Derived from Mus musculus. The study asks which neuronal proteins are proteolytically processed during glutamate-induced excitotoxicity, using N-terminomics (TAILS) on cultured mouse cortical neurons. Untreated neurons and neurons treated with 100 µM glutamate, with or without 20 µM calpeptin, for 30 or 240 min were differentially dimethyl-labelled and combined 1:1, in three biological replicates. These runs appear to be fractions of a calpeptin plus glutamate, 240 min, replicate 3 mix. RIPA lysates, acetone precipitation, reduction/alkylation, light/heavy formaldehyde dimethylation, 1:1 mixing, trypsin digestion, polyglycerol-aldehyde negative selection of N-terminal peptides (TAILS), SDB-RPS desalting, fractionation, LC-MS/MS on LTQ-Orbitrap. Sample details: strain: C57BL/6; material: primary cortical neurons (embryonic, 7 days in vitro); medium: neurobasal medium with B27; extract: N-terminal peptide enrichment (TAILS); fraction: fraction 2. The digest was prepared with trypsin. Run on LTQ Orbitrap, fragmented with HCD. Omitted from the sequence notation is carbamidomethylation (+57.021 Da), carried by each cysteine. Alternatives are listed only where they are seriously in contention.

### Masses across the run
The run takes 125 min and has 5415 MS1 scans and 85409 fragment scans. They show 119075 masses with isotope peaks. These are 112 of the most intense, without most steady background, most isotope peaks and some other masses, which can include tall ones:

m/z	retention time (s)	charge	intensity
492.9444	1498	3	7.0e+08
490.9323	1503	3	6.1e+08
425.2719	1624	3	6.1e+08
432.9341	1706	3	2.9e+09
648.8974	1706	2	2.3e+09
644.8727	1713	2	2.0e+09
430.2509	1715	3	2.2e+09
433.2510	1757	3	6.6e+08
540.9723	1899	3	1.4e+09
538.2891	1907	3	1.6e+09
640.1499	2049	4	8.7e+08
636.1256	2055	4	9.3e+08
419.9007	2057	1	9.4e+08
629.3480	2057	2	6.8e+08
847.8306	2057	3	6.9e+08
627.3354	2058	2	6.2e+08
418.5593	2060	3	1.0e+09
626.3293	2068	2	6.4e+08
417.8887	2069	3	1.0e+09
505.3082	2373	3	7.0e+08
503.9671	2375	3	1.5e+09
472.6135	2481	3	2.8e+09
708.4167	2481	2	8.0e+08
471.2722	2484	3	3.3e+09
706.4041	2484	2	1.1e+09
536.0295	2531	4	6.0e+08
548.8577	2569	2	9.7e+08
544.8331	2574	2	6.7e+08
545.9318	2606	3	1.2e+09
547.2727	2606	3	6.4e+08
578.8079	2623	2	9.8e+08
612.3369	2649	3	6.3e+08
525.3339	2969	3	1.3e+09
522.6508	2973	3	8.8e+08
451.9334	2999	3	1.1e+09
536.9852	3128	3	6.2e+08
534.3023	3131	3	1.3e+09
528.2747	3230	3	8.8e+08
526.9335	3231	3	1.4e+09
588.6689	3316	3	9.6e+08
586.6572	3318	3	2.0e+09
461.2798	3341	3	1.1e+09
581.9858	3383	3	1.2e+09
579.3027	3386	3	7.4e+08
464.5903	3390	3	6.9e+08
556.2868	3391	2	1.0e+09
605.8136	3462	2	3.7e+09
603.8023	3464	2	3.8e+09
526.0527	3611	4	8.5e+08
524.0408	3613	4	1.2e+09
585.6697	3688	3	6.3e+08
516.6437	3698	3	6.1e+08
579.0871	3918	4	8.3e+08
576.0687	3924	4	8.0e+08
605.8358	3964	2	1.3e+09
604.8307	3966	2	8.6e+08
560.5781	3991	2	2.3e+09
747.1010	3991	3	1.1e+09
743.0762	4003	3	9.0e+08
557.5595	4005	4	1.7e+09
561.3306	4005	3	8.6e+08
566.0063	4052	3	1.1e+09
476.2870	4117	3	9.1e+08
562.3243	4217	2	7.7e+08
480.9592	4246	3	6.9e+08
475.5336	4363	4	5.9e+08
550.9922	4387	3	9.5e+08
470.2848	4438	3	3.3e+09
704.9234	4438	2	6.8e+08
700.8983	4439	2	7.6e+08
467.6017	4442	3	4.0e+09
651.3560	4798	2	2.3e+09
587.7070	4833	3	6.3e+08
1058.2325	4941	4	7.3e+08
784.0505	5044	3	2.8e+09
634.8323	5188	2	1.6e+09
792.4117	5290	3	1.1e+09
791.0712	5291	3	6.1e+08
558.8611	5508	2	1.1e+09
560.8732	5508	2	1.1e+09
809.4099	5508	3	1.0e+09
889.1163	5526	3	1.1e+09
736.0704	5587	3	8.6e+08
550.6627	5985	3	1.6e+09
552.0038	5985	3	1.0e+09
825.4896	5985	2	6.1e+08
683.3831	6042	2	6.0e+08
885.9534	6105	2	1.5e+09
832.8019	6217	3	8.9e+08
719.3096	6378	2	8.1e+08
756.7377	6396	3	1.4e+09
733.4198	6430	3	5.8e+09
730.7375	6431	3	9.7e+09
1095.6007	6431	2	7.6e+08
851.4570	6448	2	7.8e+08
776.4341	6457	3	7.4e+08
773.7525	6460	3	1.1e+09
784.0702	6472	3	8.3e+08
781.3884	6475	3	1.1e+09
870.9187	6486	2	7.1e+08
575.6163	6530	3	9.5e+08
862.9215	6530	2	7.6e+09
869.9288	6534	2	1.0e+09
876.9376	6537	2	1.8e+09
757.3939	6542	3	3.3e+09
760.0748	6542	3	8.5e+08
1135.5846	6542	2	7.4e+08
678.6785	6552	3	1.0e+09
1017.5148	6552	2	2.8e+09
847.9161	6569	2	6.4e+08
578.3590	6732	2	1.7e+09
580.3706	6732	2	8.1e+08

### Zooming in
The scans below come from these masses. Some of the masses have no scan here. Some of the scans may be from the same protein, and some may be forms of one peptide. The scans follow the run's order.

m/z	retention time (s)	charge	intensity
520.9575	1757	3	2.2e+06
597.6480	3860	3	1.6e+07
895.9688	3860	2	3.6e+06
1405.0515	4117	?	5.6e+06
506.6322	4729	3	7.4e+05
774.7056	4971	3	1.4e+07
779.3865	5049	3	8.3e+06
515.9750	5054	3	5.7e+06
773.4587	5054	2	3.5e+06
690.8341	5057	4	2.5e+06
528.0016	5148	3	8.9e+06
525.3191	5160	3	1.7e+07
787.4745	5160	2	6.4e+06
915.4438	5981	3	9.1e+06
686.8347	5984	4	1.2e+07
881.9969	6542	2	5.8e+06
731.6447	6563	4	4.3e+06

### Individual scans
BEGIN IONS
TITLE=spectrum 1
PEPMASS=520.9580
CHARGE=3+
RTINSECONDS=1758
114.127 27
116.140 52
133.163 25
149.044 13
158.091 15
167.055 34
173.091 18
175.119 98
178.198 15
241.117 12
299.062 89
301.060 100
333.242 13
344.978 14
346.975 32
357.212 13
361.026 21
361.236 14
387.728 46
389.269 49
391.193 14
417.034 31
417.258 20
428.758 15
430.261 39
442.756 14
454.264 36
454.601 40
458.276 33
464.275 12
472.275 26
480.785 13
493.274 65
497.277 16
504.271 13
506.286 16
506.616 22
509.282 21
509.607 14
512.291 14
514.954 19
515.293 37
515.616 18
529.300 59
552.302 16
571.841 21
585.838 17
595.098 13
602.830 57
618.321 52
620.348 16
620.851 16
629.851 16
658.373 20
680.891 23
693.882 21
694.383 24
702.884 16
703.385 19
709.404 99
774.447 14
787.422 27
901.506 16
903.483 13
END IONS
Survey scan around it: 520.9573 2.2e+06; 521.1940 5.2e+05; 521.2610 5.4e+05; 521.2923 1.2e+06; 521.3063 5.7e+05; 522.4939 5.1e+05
Fragment annotation:
- y1-NH3, 158.09
- a2, 173.09
- y1, 175.12
- b3, 357.21
- y6++, 387.73
- y3, 391.19
- y11+++, 454.26
- y11+++ isotope, 454.60
- b8++, 472.28
- y12+++, 497.28
- y4, 504.27
- parent-H2O+++, 514.95
- b9++, 529.30
- y9++, 552.30
- b10++, 585.84
- y10++, 602.83
- y5, 618.32
- b11-H2O++, 620.35
- b11-NH3++, 620.85
- b6, 658.37
- y11++, 680.89
- b12++, 693.88
- b12++ isotope, 694.38
- y6, 774.45
- b7, 787.42
- y7, 903.48
Potential peptides:
1) AEK[+28.0313]TSLEK[+28.0313]NLSER 0.90
Source protein: FK506-binding protein 15 (Fkbp15, Q6P9Q6)

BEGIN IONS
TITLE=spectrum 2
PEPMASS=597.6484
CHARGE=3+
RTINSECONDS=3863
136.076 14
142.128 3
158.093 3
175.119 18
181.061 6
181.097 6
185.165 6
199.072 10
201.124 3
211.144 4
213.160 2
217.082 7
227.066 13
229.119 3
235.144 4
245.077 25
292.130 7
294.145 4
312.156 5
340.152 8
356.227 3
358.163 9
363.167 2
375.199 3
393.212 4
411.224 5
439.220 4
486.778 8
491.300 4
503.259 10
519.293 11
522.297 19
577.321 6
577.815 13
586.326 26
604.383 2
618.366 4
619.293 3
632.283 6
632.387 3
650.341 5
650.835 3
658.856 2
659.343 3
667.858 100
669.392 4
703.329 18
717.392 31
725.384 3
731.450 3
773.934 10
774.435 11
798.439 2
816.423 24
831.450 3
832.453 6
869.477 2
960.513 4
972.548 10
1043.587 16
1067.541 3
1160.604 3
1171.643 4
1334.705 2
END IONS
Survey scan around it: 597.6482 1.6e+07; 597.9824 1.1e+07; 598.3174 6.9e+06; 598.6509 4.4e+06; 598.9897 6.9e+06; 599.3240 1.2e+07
Fragment annotation:
- imm Y, 136.08
- y1-NH3, 158.09
- y1, 175.12
- int LV-CO, 185.17
- int DL-CO, 201.12
- int LV, 213.16
- a2, 217.08
- b2-H2O, 227.07
- int DL, 229.12
- b2, 245.08
- int YQ, 292.13
- b3-H2O, 340.15
- int QAK[+28.0313], 356.23
- b3, 358.16
- int YQA, 363.17
- y3, 375.20
- b4-H2O, 439.22
- y8++, 486.78
- y4, 503.26
- int YQAK[+28.0313], 519.29
- y9++, 522.30
- y10-H2O++, 577.32
- y10-NH3++, 577.82
- y10++, 586.33
- y11-H2O++, 658.86
- y11-NH3++, 659.34
- y11++, 667.86
- y12++, 717.39
- y13++, 773.93
- y13++ isotope, 774.44
- y7, 816.42
- y14++, 831.45
- y8, 972.55
- y9, 1043.59
- y10, 1171.64
- y11, 1334.71
Potential peptides:
1) EDLVYQAK[+28.0313]LAEQAER 0.90
Source protein: 14-3-3 protein epsilon (Ywhae, P62259)

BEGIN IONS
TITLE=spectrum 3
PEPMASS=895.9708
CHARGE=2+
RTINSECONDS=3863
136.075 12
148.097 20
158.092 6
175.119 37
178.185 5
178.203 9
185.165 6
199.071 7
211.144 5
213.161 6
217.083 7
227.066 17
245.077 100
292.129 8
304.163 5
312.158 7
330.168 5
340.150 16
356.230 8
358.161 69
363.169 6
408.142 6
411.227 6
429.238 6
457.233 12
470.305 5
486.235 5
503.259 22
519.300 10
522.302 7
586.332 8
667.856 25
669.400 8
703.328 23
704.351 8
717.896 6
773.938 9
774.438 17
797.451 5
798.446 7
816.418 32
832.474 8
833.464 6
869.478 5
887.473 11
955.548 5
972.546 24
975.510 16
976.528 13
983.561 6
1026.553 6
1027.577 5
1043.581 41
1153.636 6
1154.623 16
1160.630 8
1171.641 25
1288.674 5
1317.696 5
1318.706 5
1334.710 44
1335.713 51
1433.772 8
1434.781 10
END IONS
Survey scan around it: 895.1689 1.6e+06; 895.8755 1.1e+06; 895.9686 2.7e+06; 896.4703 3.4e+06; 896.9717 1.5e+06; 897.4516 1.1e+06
The same neutral mass as scan 2, at another charge and at about the same time. Shared peaks include that scan's y8, y9, y9++, y10, y10++, y11, y11++ and y13++.
Fragment annotation:
- imm Y, 136.08
- y1-NH3, 158.09
- y1, 175.12
- int LV-CO, 185.17
- int LV, 213.16
- a2, 217.08
- b2-H2O, 227.07
- b2, 245.08
- int YQ, 292.13
- y2, 304.16
- a3, 330.17
- b3-H2O, 340.15
- int QAK[+28.0313], 356.23
- b3, 358.16
- int YQA, 363.17
- a4, 429.24
- b4, 457.23
- y4-NH3, 486.24
- y4, 503.26
- y9++, 522.30
- y10++, 586.33
- y11++, 667.86
- y6, 703.33
- y13++, 773.94
- y7, 816.42
- y8, 972.55
- b8, 975.51
- y9-NH3, 1026.55
- y9, 1043.58
- y10-H2O, 1153.64
- y10-NH3, 1154.62
- y10, 1171.64
- b11, 1288.67
- y11-NH3, 1317.70
- y11-NH3 isotope, 1318.71
- y11, 1334.71
- y11 isotope, 1335.71
- y12, 1433.77
- y12 isotope, 1434.78
Potential peptides:
1) EDLVYQAK[+28.0313]LAEQAER 0.90
Source protein: 14-3-3 protein epsilon (Ywhae, P62259)

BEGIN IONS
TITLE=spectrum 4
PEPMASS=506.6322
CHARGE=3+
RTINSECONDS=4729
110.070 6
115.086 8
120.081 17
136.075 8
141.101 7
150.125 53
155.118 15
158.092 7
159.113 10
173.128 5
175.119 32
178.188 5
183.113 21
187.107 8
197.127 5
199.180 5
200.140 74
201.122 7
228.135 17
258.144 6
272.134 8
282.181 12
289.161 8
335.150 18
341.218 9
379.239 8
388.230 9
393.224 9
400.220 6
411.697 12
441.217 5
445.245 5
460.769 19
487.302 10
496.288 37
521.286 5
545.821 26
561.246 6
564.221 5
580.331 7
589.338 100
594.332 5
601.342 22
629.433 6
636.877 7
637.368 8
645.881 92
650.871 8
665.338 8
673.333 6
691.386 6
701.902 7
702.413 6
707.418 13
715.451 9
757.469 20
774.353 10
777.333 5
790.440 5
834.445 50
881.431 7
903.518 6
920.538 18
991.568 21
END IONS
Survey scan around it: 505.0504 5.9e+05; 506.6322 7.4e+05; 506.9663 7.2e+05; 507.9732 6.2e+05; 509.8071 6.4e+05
Fragment annotation:
- imm Y, 136.08
- y1-NH3, 158.09
- int SV-CO, 159.11
- int LS-CO, 173.13
- y1, 175.12
- int LS-H2O, 183.11
- int SV, 187.11
- a2, 200.14
- int LS, 201.12
- b2, 228.14
- int SVA, 258.14
- b3, 341.22
- y7++, 379.24
- y8++, 460.77
- y9++, 496.29
- y10++, 545.82
- y11-H2O++, 580.33
- y11++, 589.34
- y12-NH3++, 637.37
- y12++, 645.88
- y7, 757.47
- y8, 920.54
- y9, 991.57
Potential peptides:
1) NLLSVAYKNVIGAR 0.99
Source protein: 14-3-3 protein epsilon (Ywhae, P62259)

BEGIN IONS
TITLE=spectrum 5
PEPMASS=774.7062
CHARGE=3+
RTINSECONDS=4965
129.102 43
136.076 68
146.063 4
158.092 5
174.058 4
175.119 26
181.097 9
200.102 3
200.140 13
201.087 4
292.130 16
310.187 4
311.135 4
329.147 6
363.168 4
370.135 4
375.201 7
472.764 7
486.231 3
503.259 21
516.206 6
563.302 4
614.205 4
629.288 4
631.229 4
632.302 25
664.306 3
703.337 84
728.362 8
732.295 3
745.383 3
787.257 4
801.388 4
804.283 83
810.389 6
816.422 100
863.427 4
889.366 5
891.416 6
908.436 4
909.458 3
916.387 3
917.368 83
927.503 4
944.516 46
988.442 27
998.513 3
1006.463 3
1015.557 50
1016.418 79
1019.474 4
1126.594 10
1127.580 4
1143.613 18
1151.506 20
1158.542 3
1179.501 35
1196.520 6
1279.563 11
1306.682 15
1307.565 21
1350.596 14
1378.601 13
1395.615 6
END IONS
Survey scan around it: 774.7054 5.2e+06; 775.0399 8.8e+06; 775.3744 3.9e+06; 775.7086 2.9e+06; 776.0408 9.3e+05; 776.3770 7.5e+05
Against scan 3, this peptide measures about 531.17 Da heavier. The peaks in common include scan 3's y1, y4, y6 and y7.
Fragment annotation:
- imm Y, 136.08
- a1, 146.06
- y1-NH3, 158.09
- b1, 174.06
- y1, 175.12
- int QA, 200.10
- int AK, 200.14
- int AE, 201.09
- int YQ, 292.13
- int AEQ-H2O, 311.14
- int AEQ, 329.15
- int YQA, 363.17
- y3, 375.20
- y8++, 472.76
- y4-NH3, 486.23
- y4, 503.26
- int DDRE, 516.21
- y10-H2O++, 563.30
- y5, 632.30
- y6, 703.34
- b6-NH3, 787.26
- b13-H2O++, 801.39
- b6, 804.28
- b13++, 810.39
- y7, 816.42
- b7, 917.37
- y8-NH3, 927.50
- y8, 944.52
- y9, 1015.56
- y10-NH3, 1126.59
- y10, 1143.61
- a9, 1151.51
- b9, 1179.50
- a10, 1279.56
- y11, 1306.68
- b10, 1307.57
- a11, 1350.60
- b11, 1378.60
Potential peptides:
1) [+42.0106]-MDDREDLVYQAKLAEQAER 0.99
Source protein: 14-3-3 protein epsilon (Ywhae, P62259)

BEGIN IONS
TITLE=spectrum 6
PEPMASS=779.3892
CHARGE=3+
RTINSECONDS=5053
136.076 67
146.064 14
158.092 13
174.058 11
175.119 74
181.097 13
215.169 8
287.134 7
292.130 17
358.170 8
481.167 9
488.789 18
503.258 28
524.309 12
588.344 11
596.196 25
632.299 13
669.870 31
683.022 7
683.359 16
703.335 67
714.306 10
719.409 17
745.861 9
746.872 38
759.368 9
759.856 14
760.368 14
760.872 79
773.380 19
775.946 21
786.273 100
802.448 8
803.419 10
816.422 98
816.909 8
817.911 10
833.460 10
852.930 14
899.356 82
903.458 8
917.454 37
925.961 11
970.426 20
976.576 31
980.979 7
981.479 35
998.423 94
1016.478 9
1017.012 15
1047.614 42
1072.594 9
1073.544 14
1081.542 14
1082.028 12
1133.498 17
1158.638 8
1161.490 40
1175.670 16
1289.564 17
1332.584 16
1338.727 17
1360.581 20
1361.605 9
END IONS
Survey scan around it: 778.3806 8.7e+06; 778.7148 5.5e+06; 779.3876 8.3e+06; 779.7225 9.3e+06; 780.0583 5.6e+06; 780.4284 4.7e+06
Fragment annotation:
- imm Y, 136.08
- y1-NH3, 158.09
- y1, 175.12
- y2-NH3, 287.13
- y3-NH3, 358.17
- y4, 503.26
- y5, 632.30
- y6, 703.34
- b12++, 760.87
- parent-H2O+++, 773.38
- y7, 816.42
- b14++, 852.93
- b15++, 917.45
- b16++, 981.48
- b17++, 1017.01
Potential peptides:
1) [+28.0313]-MDDREDLVYQAK[+28.0313]LAEQAER 0.40
Source protein: 14-3-3 protein epsilon (Ywhae, P62259), if the peptide is right

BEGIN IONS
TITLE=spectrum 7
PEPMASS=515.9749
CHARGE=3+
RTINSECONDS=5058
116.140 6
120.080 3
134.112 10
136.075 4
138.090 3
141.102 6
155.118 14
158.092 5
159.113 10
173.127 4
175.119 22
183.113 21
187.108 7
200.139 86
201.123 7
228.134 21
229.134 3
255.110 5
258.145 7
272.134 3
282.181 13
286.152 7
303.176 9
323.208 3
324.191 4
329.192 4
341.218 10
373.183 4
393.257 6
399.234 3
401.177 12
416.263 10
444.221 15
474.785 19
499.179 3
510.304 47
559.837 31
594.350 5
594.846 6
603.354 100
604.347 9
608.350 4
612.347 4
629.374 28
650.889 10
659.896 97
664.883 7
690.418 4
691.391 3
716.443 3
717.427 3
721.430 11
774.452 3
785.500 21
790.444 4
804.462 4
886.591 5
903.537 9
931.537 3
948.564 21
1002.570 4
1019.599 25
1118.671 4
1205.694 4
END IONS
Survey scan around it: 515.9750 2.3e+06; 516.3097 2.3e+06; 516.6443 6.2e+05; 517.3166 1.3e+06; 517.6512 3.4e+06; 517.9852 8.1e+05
Compared with scan 4, this peptide measures about 28.03 Da heavier. Recurring here: scan 4's b2, b3 and y1. Moved by the same mass, divided by the ion's charge: scan 4's y7 to 785.50, y7++ to 393.26, y8 to 948.56, y8++ to 474.79, y9 to 1019.60.
Fragment annotation:
- imm Y, 136.08
- y1-NH3, 158.09
- int SV-CO, 159.11
- int LS-CO, 173.13
- y1, 175.12
- int LS-H2O, 183.11
- int SV, 187.11
- a2, 200.14
- int LS, 201.12
- b2, 228.13
- int SVA, 258.15
- y3-NH3, 286.15
- y3, 303.18
- b3-H2O, 323.21
- b3-NH3, 324.19
- b3, 341.22
- y7++, 393.26
- y4-NH3, 399.23
- y4, 416.26
- y8++, 474.79
- y9++, 510.30
- y10++, 559.84
- y11-H2O++, 594.35
- y11-NH3++, 594.85
- y11++, 603.35
- y6-NH3, 612.35
- y6, 629.37
- b12++, 650.89
- y12++, 659.90
- y13++, 716.44
- y7, 785.50
- y8-NH3, 931.54
- y8, 948.56
- y9-NH3, 1002.57
- y9, 1019.60
- y10, 1118.67
- y11, 1205.69
Potential peptides:
1) NLLSVAYK[+28.0313]NVIGAR 0.90
Source protein: 14-3-3 protein epsilon (Ywhae, P62259)

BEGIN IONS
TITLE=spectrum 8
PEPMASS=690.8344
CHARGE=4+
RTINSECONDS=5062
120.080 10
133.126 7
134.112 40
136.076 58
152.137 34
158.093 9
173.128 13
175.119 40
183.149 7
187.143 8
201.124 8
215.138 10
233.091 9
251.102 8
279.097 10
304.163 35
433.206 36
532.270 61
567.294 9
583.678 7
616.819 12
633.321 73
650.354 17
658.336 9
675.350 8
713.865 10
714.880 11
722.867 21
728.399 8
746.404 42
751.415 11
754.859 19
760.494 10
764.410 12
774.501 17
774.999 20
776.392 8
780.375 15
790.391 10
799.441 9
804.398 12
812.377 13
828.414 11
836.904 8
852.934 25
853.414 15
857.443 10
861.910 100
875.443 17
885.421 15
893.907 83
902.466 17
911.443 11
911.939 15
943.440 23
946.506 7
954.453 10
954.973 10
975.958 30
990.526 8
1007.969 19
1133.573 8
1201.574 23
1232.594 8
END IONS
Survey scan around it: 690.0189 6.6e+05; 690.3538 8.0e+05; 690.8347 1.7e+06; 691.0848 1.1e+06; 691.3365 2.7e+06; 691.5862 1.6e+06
Fragment annotation:
- imm Y, 136.08
- y1-NH3, 158.09
- int TV-CO, 173.13
- y1, 175.12
- int LT-CO, 187.14
- int TV, 201.12
- int LT, 215.14
- a2, 251.10
- b2, 279.10
- y2, 304.16
- y3, 433.21
- y4, 532.27
- y5, 633.32
- y6-H2O, 728.40
- y6, 746.40
- y7-H2O, 857.44
- y7, 875.44
- b15++, 893.91
- b16++, 943.44
- b17++, 1007.97
Potential peptides:
1) YDEMVESMK[+28.0313]K[+28.0313]VAGM[+15.9949]DVELTVEER 0.15
2) YDEM[+15.9949]VESMK[+28.0313]K[+28.0313]VAGMDVELTVEER 0.10
3) YDEMVESM[+15.9949]K[+28.0313]K[+28.0313]VAGMDVELTVEER 0.10
Positional isomers that this scan does not fully resolve.
Source protein: 14-3-3 protein epsilon (Ywhae, P62259), if the peptide is right

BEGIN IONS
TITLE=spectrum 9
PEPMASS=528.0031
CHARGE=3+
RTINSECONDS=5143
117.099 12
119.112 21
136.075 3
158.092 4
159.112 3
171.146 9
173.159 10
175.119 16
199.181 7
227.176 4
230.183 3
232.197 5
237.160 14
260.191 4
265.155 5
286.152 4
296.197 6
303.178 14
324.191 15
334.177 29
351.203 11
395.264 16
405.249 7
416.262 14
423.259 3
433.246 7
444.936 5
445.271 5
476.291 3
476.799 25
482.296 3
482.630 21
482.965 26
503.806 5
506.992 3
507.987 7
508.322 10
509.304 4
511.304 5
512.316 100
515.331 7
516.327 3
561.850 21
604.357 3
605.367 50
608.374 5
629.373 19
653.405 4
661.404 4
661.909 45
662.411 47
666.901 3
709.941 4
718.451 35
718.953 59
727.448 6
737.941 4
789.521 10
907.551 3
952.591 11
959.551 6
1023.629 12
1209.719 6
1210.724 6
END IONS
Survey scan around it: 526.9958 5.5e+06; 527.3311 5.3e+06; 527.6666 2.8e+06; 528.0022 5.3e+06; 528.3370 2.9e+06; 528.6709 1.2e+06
Against scan 7, the neutral mass is about 36.08 Da heavier. Recurring here: that scan's y1, y3, y4 and y6.
Fragment annotation:
- a1, 119.11
- imm Y, 136.08
- y1-NH3, 158.09
- y1, 175.12
- int LL-CO, 199.18
- int LL, 227.18
- a2, 232.20
- b2, 260.19
- y3-NH3, 286.15
- y3, 303.18
- int VAY, 334.18
- y7++, 395.26
- y4, 416.26
- y8++, 476.80
- y9-NH3++, 503.81
- int AYK[+32.0564]N, 509.30
- y9++, 512.32
- y5, 515.33
- y10++, 561.85
- y11++, 605.37
- y6, 629.37
- y12++, 661.91
- y12++ isotope, 662.41
- y13-NH3++, 709.94
- y13++, 718.45
- y13++ isotope, 718.95
- y7, 789.52
- y8, 952.59
- y9, 1023.63
- y11, 1209.72
- y11 isotope, 1210.72
Potential peptides:
1) [+32.0564]-NLLSVAYK[+32.0564]NVIGAR 0.90
Source protein: 14-3-3 protein epsilon (Ywhae, P62259)

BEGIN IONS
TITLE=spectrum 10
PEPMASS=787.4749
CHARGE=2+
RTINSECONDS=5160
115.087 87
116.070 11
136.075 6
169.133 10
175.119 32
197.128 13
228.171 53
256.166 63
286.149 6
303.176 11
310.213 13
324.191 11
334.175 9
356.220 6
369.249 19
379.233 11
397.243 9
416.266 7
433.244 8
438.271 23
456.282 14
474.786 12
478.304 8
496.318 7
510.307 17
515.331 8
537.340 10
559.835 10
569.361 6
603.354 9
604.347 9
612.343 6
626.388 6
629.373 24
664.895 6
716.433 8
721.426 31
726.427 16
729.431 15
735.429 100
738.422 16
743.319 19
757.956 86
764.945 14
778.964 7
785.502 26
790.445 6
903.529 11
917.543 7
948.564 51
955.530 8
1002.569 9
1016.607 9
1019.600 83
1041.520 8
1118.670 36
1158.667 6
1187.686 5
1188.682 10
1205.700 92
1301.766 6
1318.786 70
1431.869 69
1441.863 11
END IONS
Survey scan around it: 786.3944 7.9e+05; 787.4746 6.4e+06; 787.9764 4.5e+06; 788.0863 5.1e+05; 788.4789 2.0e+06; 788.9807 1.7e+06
Compared with scan 7, this peptide measures about 28.03 Da heavier. Recurring here: scan 7's y8++, y9, y9++, y10, y10++, y11, y11++ and y13++. Moved by the same mass, divided by the ion's charge: scan 7's b2 to 256.17, b3 to 369.25, b12++ to 664.90.
Fragment annotation:
- a1, 115.09
- imm Y, 136.08
- y1, 175.12
- a2, 228.17
- b2, 256.17
- y3-NH3, 286.15
- y3, 303.18
- int VAY, 334.18
- b3, 369.25
- y4, 416.27
- b4-H2O, 438.27
- b4, 456.28
- y8++, 474.79
- y9++, 510.31
- y5, 515.33
- b5-H2O, 537.34
- y10++, 559.84
- y11++, 603.35
- y6-NH3, 612.34
- b6, 626.39
- y6, 629.37
- b12++, 664.90
- y13++, 716.43
- parent-NH3++, 778.96
- y7, 785.50
- y8, 948.56
- y9-NH3, 1002.57
- y9, 1019.60
- y10, 1118.67
- y11-H2O, 1187.69
- y11-NH3, 1188.68
- y11, 1205.70
- y12-NH3, 1301.77
- y12, 1318.79
- y13, 1431.87
Potential peptides:
1) [+28.0313]-NLLSVAYK[+28.0313]NVIGAR 0.90
Source protein: 14-3-3 protein epsilon (Ywhae, P62259)

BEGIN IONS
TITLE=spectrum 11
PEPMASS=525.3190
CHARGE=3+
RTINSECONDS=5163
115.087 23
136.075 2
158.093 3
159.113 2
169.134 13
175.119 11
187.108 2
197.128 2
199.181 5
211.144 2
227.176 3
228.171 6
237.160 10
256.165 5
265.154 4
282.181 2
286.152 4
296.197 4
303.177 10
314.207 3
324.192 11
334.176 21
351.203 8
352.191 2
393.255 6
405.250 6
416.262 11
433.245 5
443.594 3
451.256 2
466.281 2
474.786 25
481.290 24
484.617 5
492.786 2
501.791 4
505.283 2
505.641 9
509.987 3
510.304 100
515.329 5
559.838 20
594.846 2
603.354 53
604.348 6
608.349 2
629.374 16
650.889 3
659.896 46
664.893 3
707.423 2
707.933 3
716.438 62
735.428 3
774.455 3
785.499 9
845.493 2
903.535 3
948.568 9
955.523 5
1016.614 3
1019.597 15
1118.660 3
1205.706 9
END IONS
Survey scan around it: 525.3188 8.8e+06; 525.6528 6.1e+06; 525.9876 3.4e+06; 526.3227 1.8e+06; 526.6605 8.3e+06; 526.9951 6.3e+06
The same neutral mass as scan 10, in a different charge state and at about the same time. The peaks in common include that scan's y8++, y9, y9++, y10, y10++, y11, y11++ and y13++.
Fragment annotation:
- a1, 115.09
- imm Y, 136.08
- y1-NH3, 158.09
- int SV-CO, 159.11
- y1, 175.12
- int SV, 187.11
- int LL-CO, 199.18
- int LL, 227.18
- a2, 228.17
- b2, 256.17
- y3-NH3, 286.15
- int LLS-H2O, 296.20
- y3, 303.18
- int LLS, 314.21
- int VAY, 334.18
- y7++, 393.26
- y4, 416.26
- y8++, 474.79
- y9-NH3++, 501.79
- y9++, 510.30
- y5, 515.33
- y10++, 559.84
- y11-NH3++, 594.85
- y11++, 603.35
- y6, 629.37
- y12-H2O++, 650.89
- y12++, 659.90
- y13++, 716.44
- y7, 785.50
- y8, 948.57
- y9, 1019.60
- y10, 1118.66
- y11, 1205.71
Potential peptides:
1) [+28.0313]-NLLSVAYK[+28.0313]NVIGAR 0.90
Source protein: 14-3-3 protein epsilon (Ywhae, P62259)

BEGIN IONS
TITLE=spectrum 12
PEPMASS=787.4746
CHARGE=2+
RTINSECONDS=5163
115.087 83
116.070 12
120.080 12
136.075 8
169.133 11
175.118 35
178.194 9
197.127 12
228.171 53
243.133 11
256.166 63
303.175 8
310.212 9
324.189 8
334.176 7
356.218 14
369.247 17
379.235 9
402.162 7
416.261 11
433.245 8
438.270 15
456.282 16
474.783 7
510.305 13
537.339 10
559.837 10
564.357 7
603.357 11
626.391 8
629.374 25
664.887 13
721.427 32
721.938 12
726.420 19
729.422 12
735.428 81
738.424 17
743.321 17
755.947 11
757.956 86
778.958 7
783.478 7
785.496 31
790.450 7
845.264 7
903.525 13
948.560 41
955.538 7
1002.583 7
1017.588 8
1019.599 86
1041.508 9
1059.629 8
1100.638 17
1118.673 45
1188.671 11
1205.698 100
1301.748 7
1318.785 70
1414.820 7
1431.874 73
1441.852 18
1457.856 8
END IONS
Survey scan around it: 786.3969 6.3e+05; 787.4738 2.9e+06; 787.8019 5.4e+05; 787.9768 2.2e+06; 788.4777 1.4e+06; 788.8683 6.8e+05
The same neutral mass as scan 11, at another charge and at about the same time. Recurring here: that scan's y8, y8++, y9, y9++, y10, y10++, y11 and y11++.
Fragment annotation:
- a1, 115.09
- imm Y, 136.08
- y1, 175.12
- a2, 228.17
- b2, 256.17
- y3, 303.18
- int VAY, 334.18
- b3, 369.25
- y4, 416.26
- b4-H2O, 438.27
- b4, 456.28
- y8++, 474.78
- y9++, 510.31
- b5-H2O, 537.34
- y10++, 559.84
- y11++, 603.36
- b6, 626.39
- y6, 629.37
- b12++, 664.89
- parent-NH3++, 778.96
- y7, 785.50
- y8, 948.56
- y9-NH3, 1002.58
- y9, 1019.60
- b9, 1059.63
- y10, 1118.67
- y11-NH3, 1188.67
- y11, 1205.70
- y12-NH3, 1301.75
- y12, 1318.79
- y13-NH3, 1414.82
- y13, 1431.87
Potential peptides:
1) [+28.0313]-NLLSVAYK[+28.0313]NVIGAR 0.90
Source protein: 14-3-3 protein epsilon (Ywhae, P62259)

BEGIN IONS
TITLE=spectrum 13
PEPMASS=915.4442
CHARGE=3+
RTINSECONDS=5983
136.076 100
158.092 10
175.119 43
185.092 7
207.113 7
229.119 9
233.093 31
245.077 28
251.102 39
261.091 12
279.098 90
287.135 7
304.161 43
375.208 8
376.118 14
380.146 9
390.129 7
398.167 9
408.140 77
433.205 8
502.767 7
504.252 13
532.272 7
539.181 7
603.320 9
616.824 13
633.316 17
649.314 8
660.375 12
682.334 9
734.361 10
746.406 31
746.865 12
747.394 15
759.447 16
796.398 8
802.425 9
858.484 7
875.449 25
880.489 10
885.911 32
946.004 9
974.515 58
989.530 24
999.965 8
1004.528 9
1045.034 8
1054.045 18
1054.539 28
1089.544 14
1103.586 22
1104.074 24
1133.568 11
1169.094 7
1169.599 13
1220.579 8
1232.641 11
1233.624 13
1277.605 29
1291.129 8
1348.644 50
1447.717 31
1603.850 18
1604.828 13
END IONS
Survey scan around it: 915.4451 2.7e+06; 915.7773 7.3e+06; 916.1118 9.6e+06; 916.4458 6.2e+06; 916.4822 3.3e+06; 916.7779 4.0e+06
Fragment annotation:
- imm Y, 136.08
- y1-NH3, 158.09
- y1, 175.12
- int VE, 229.12
- int DE, 245.08
- a2, 251.10
- b2-H2O, 261.09
- b2, 279.10
- y2-NH3, 287.14
- y2, 304.16
- int SMK[+28.0313], 375.21
- int DEM, 376.12
- a3, 380.15
- b3-H2O, 390.13
- b3, 408.14
- y3, 433.21
- int ESMK[+28.0313], 504.25
- y4, 532.27
- b4, 539.18
- y5, 633.32
- b10++, 649.31
- b12++, 734.36
- y6, 746.41
- y14++, 802.43
- y7, 875.45
- y15++, 880.49
- b15++, 885.91
- y16++, 946.00
- y8, 974.52
- y17++, 989.53
- b17++, 999.97
- y18-H2O++, 1045.03
- y18++, 1054.05
- y18++ isotope, 1054.54
- y9, 1089.54
- y19++, 1103.59
- y20++, 1169.09
- y20++ isotope, 1169.60
- y10, 1220.58
- y21++, 1233.62
- y11, 1277.61
- y22++, 1291.13
- y12, 1348.64
- y13, 1447.72
- y14, 1603.85
Potential peptides:
1) YDEMVESMK[+28.0313]K[+28.0313]VAGMDVELTVEER 0.90
Source protein: 14-3-3 protein epsilon (Ywhae, P62259)

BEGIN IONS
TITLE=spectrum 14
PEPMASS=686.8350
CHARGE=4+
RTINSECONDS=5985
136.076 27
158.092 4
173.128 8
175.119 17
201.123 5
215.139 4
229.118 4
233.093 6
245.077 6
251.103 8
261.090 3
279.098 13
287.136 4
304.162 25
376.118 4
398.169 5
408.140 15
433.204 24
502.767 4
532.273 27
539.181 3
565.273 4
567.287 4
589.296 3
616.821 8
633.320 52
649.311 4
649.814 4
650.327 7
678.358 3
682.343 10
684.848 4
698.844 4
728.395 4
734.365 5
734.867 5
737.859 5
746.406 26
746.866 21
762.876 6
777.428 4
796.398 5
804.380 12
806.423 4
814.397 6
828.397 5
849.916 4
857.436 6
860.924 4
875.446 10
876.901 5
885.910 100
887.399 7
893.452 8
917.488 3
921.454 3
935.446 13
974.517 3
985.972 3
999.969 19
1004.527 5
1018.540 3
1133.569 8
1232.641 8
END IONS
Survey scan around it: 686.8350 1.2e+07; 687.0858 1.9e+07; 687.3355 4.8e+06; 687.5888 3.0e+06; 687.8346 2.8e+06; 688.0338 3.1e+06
The same neutral mass as scan 13, in a different charge state and at about the same time. Recurring here: scan 13's y1, y2, y3, y4, y5, y6, y7 and y8.
Fragment annotation:
- imm Y, 136.08
- y1-NH3, 158.09
- int TV-CO, 173.13
- y1, 175.12
- int TV, 201.12
- int LT, 215.14
- int VE, 229.12
- int DE, 245.08
- a2, 251.10
- b2-H2O, 261.09
- b2, 279.10
- y2-NH3, 287.14
- y2, 304.16
- int DEM, 376.12
- b3, 408.14
- y3, 433.20
- y4, 532.27
- b4, 539.18
- y5, 633.32
- b10++, 649.31
- b10++ isotope, 649.81
- b11++, 698.84
- y6-H2O, 728.40
- b12++, 734.37
- b12++ isotope, 734.87
- y6, 746.41
- b13++, 762.88
- b21+++, 814.40
- b14++, 828.40
- y7-H2O, 857.44
- y7, 875.45
- b15-H2O++, 876.90
- b15++, 885.91
- b16++, 935.45
- y8, 974.52
- b17++, 999.97
Potential peptides:
1) YDEMVESMK[+28.0313]K[+28.0313]VAGMDVELTVEER 0.80
Source protein: 14-3-3 protein epsilon (Ywhae, P62259), if the peptide is right

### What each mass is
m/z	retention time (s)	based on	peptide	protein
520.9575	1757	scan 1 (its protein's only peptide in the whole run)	AEK[+28.0313]TSLEK[+28.0313]NLSER	Fkbp15 (rests on one peptide)
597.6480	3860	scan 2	EDLVYQAK[+28.0313]LAEQAER	Ywhae
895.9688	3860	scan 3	EDLVYQAK[+28.0313]LAEQAER	Ywhae
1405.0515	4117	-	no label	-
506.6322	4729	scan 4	NLLSVAYKNVIGAR	Ywhae
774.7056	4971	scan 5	[+42.0106]-MDDREDLVYQAKLAEQAER	Ywhae
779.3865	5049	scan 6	[+28.0313]-MDDREDLVYQAK[+28.0313]LAEQAER (only a guess)	Ywhae, if the peptide is right
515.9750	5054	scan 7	NLLSVAYK[+28.0313]NVIGAR	Ywhae
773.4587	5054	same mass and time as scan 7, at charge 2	NLLSVAYK[+28.0313]NVIGAR	Ywhae
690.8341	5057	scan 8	YDEMVESMK[+28.0313]K[+28.0313]VAGM[+15.9949]DVELTVEER (only a guess)	Ywhae, if the peptide is right
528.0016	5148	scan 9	[+32.0564]-NLLSVAYK[+32.0564]NVIGAR	Ywhae
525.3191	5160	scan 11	[+28.0313]-NLLSVAYK[+28.0313]NVIGAR	Ywhae
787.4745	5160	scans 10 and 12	[+28.0313]-NLLSVAYK[+28.0313]NVIGAR	Ywhae
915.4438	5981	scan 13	YDEMVESMK[+28.0313]K[+28.0313]VAGMDVELTVEER	Ywhae
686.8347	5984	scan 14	YDEMVESMK[+28.0313]K[+28.0313]VAGMDVELTVEER (uncertain)	Ywhae, if the peptide is right
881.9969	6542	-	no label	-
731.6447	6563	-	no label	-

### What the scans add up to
- Scans 2, 3, 4, 5, 7, 9, 10, 11, 12 and 13: 4 peptides of 14-3-3 protein epsilon (Ywhae, P62259). These scans cover residues 1-56 of its 255 residues. Scans 6, 8 and 14 may belong here too.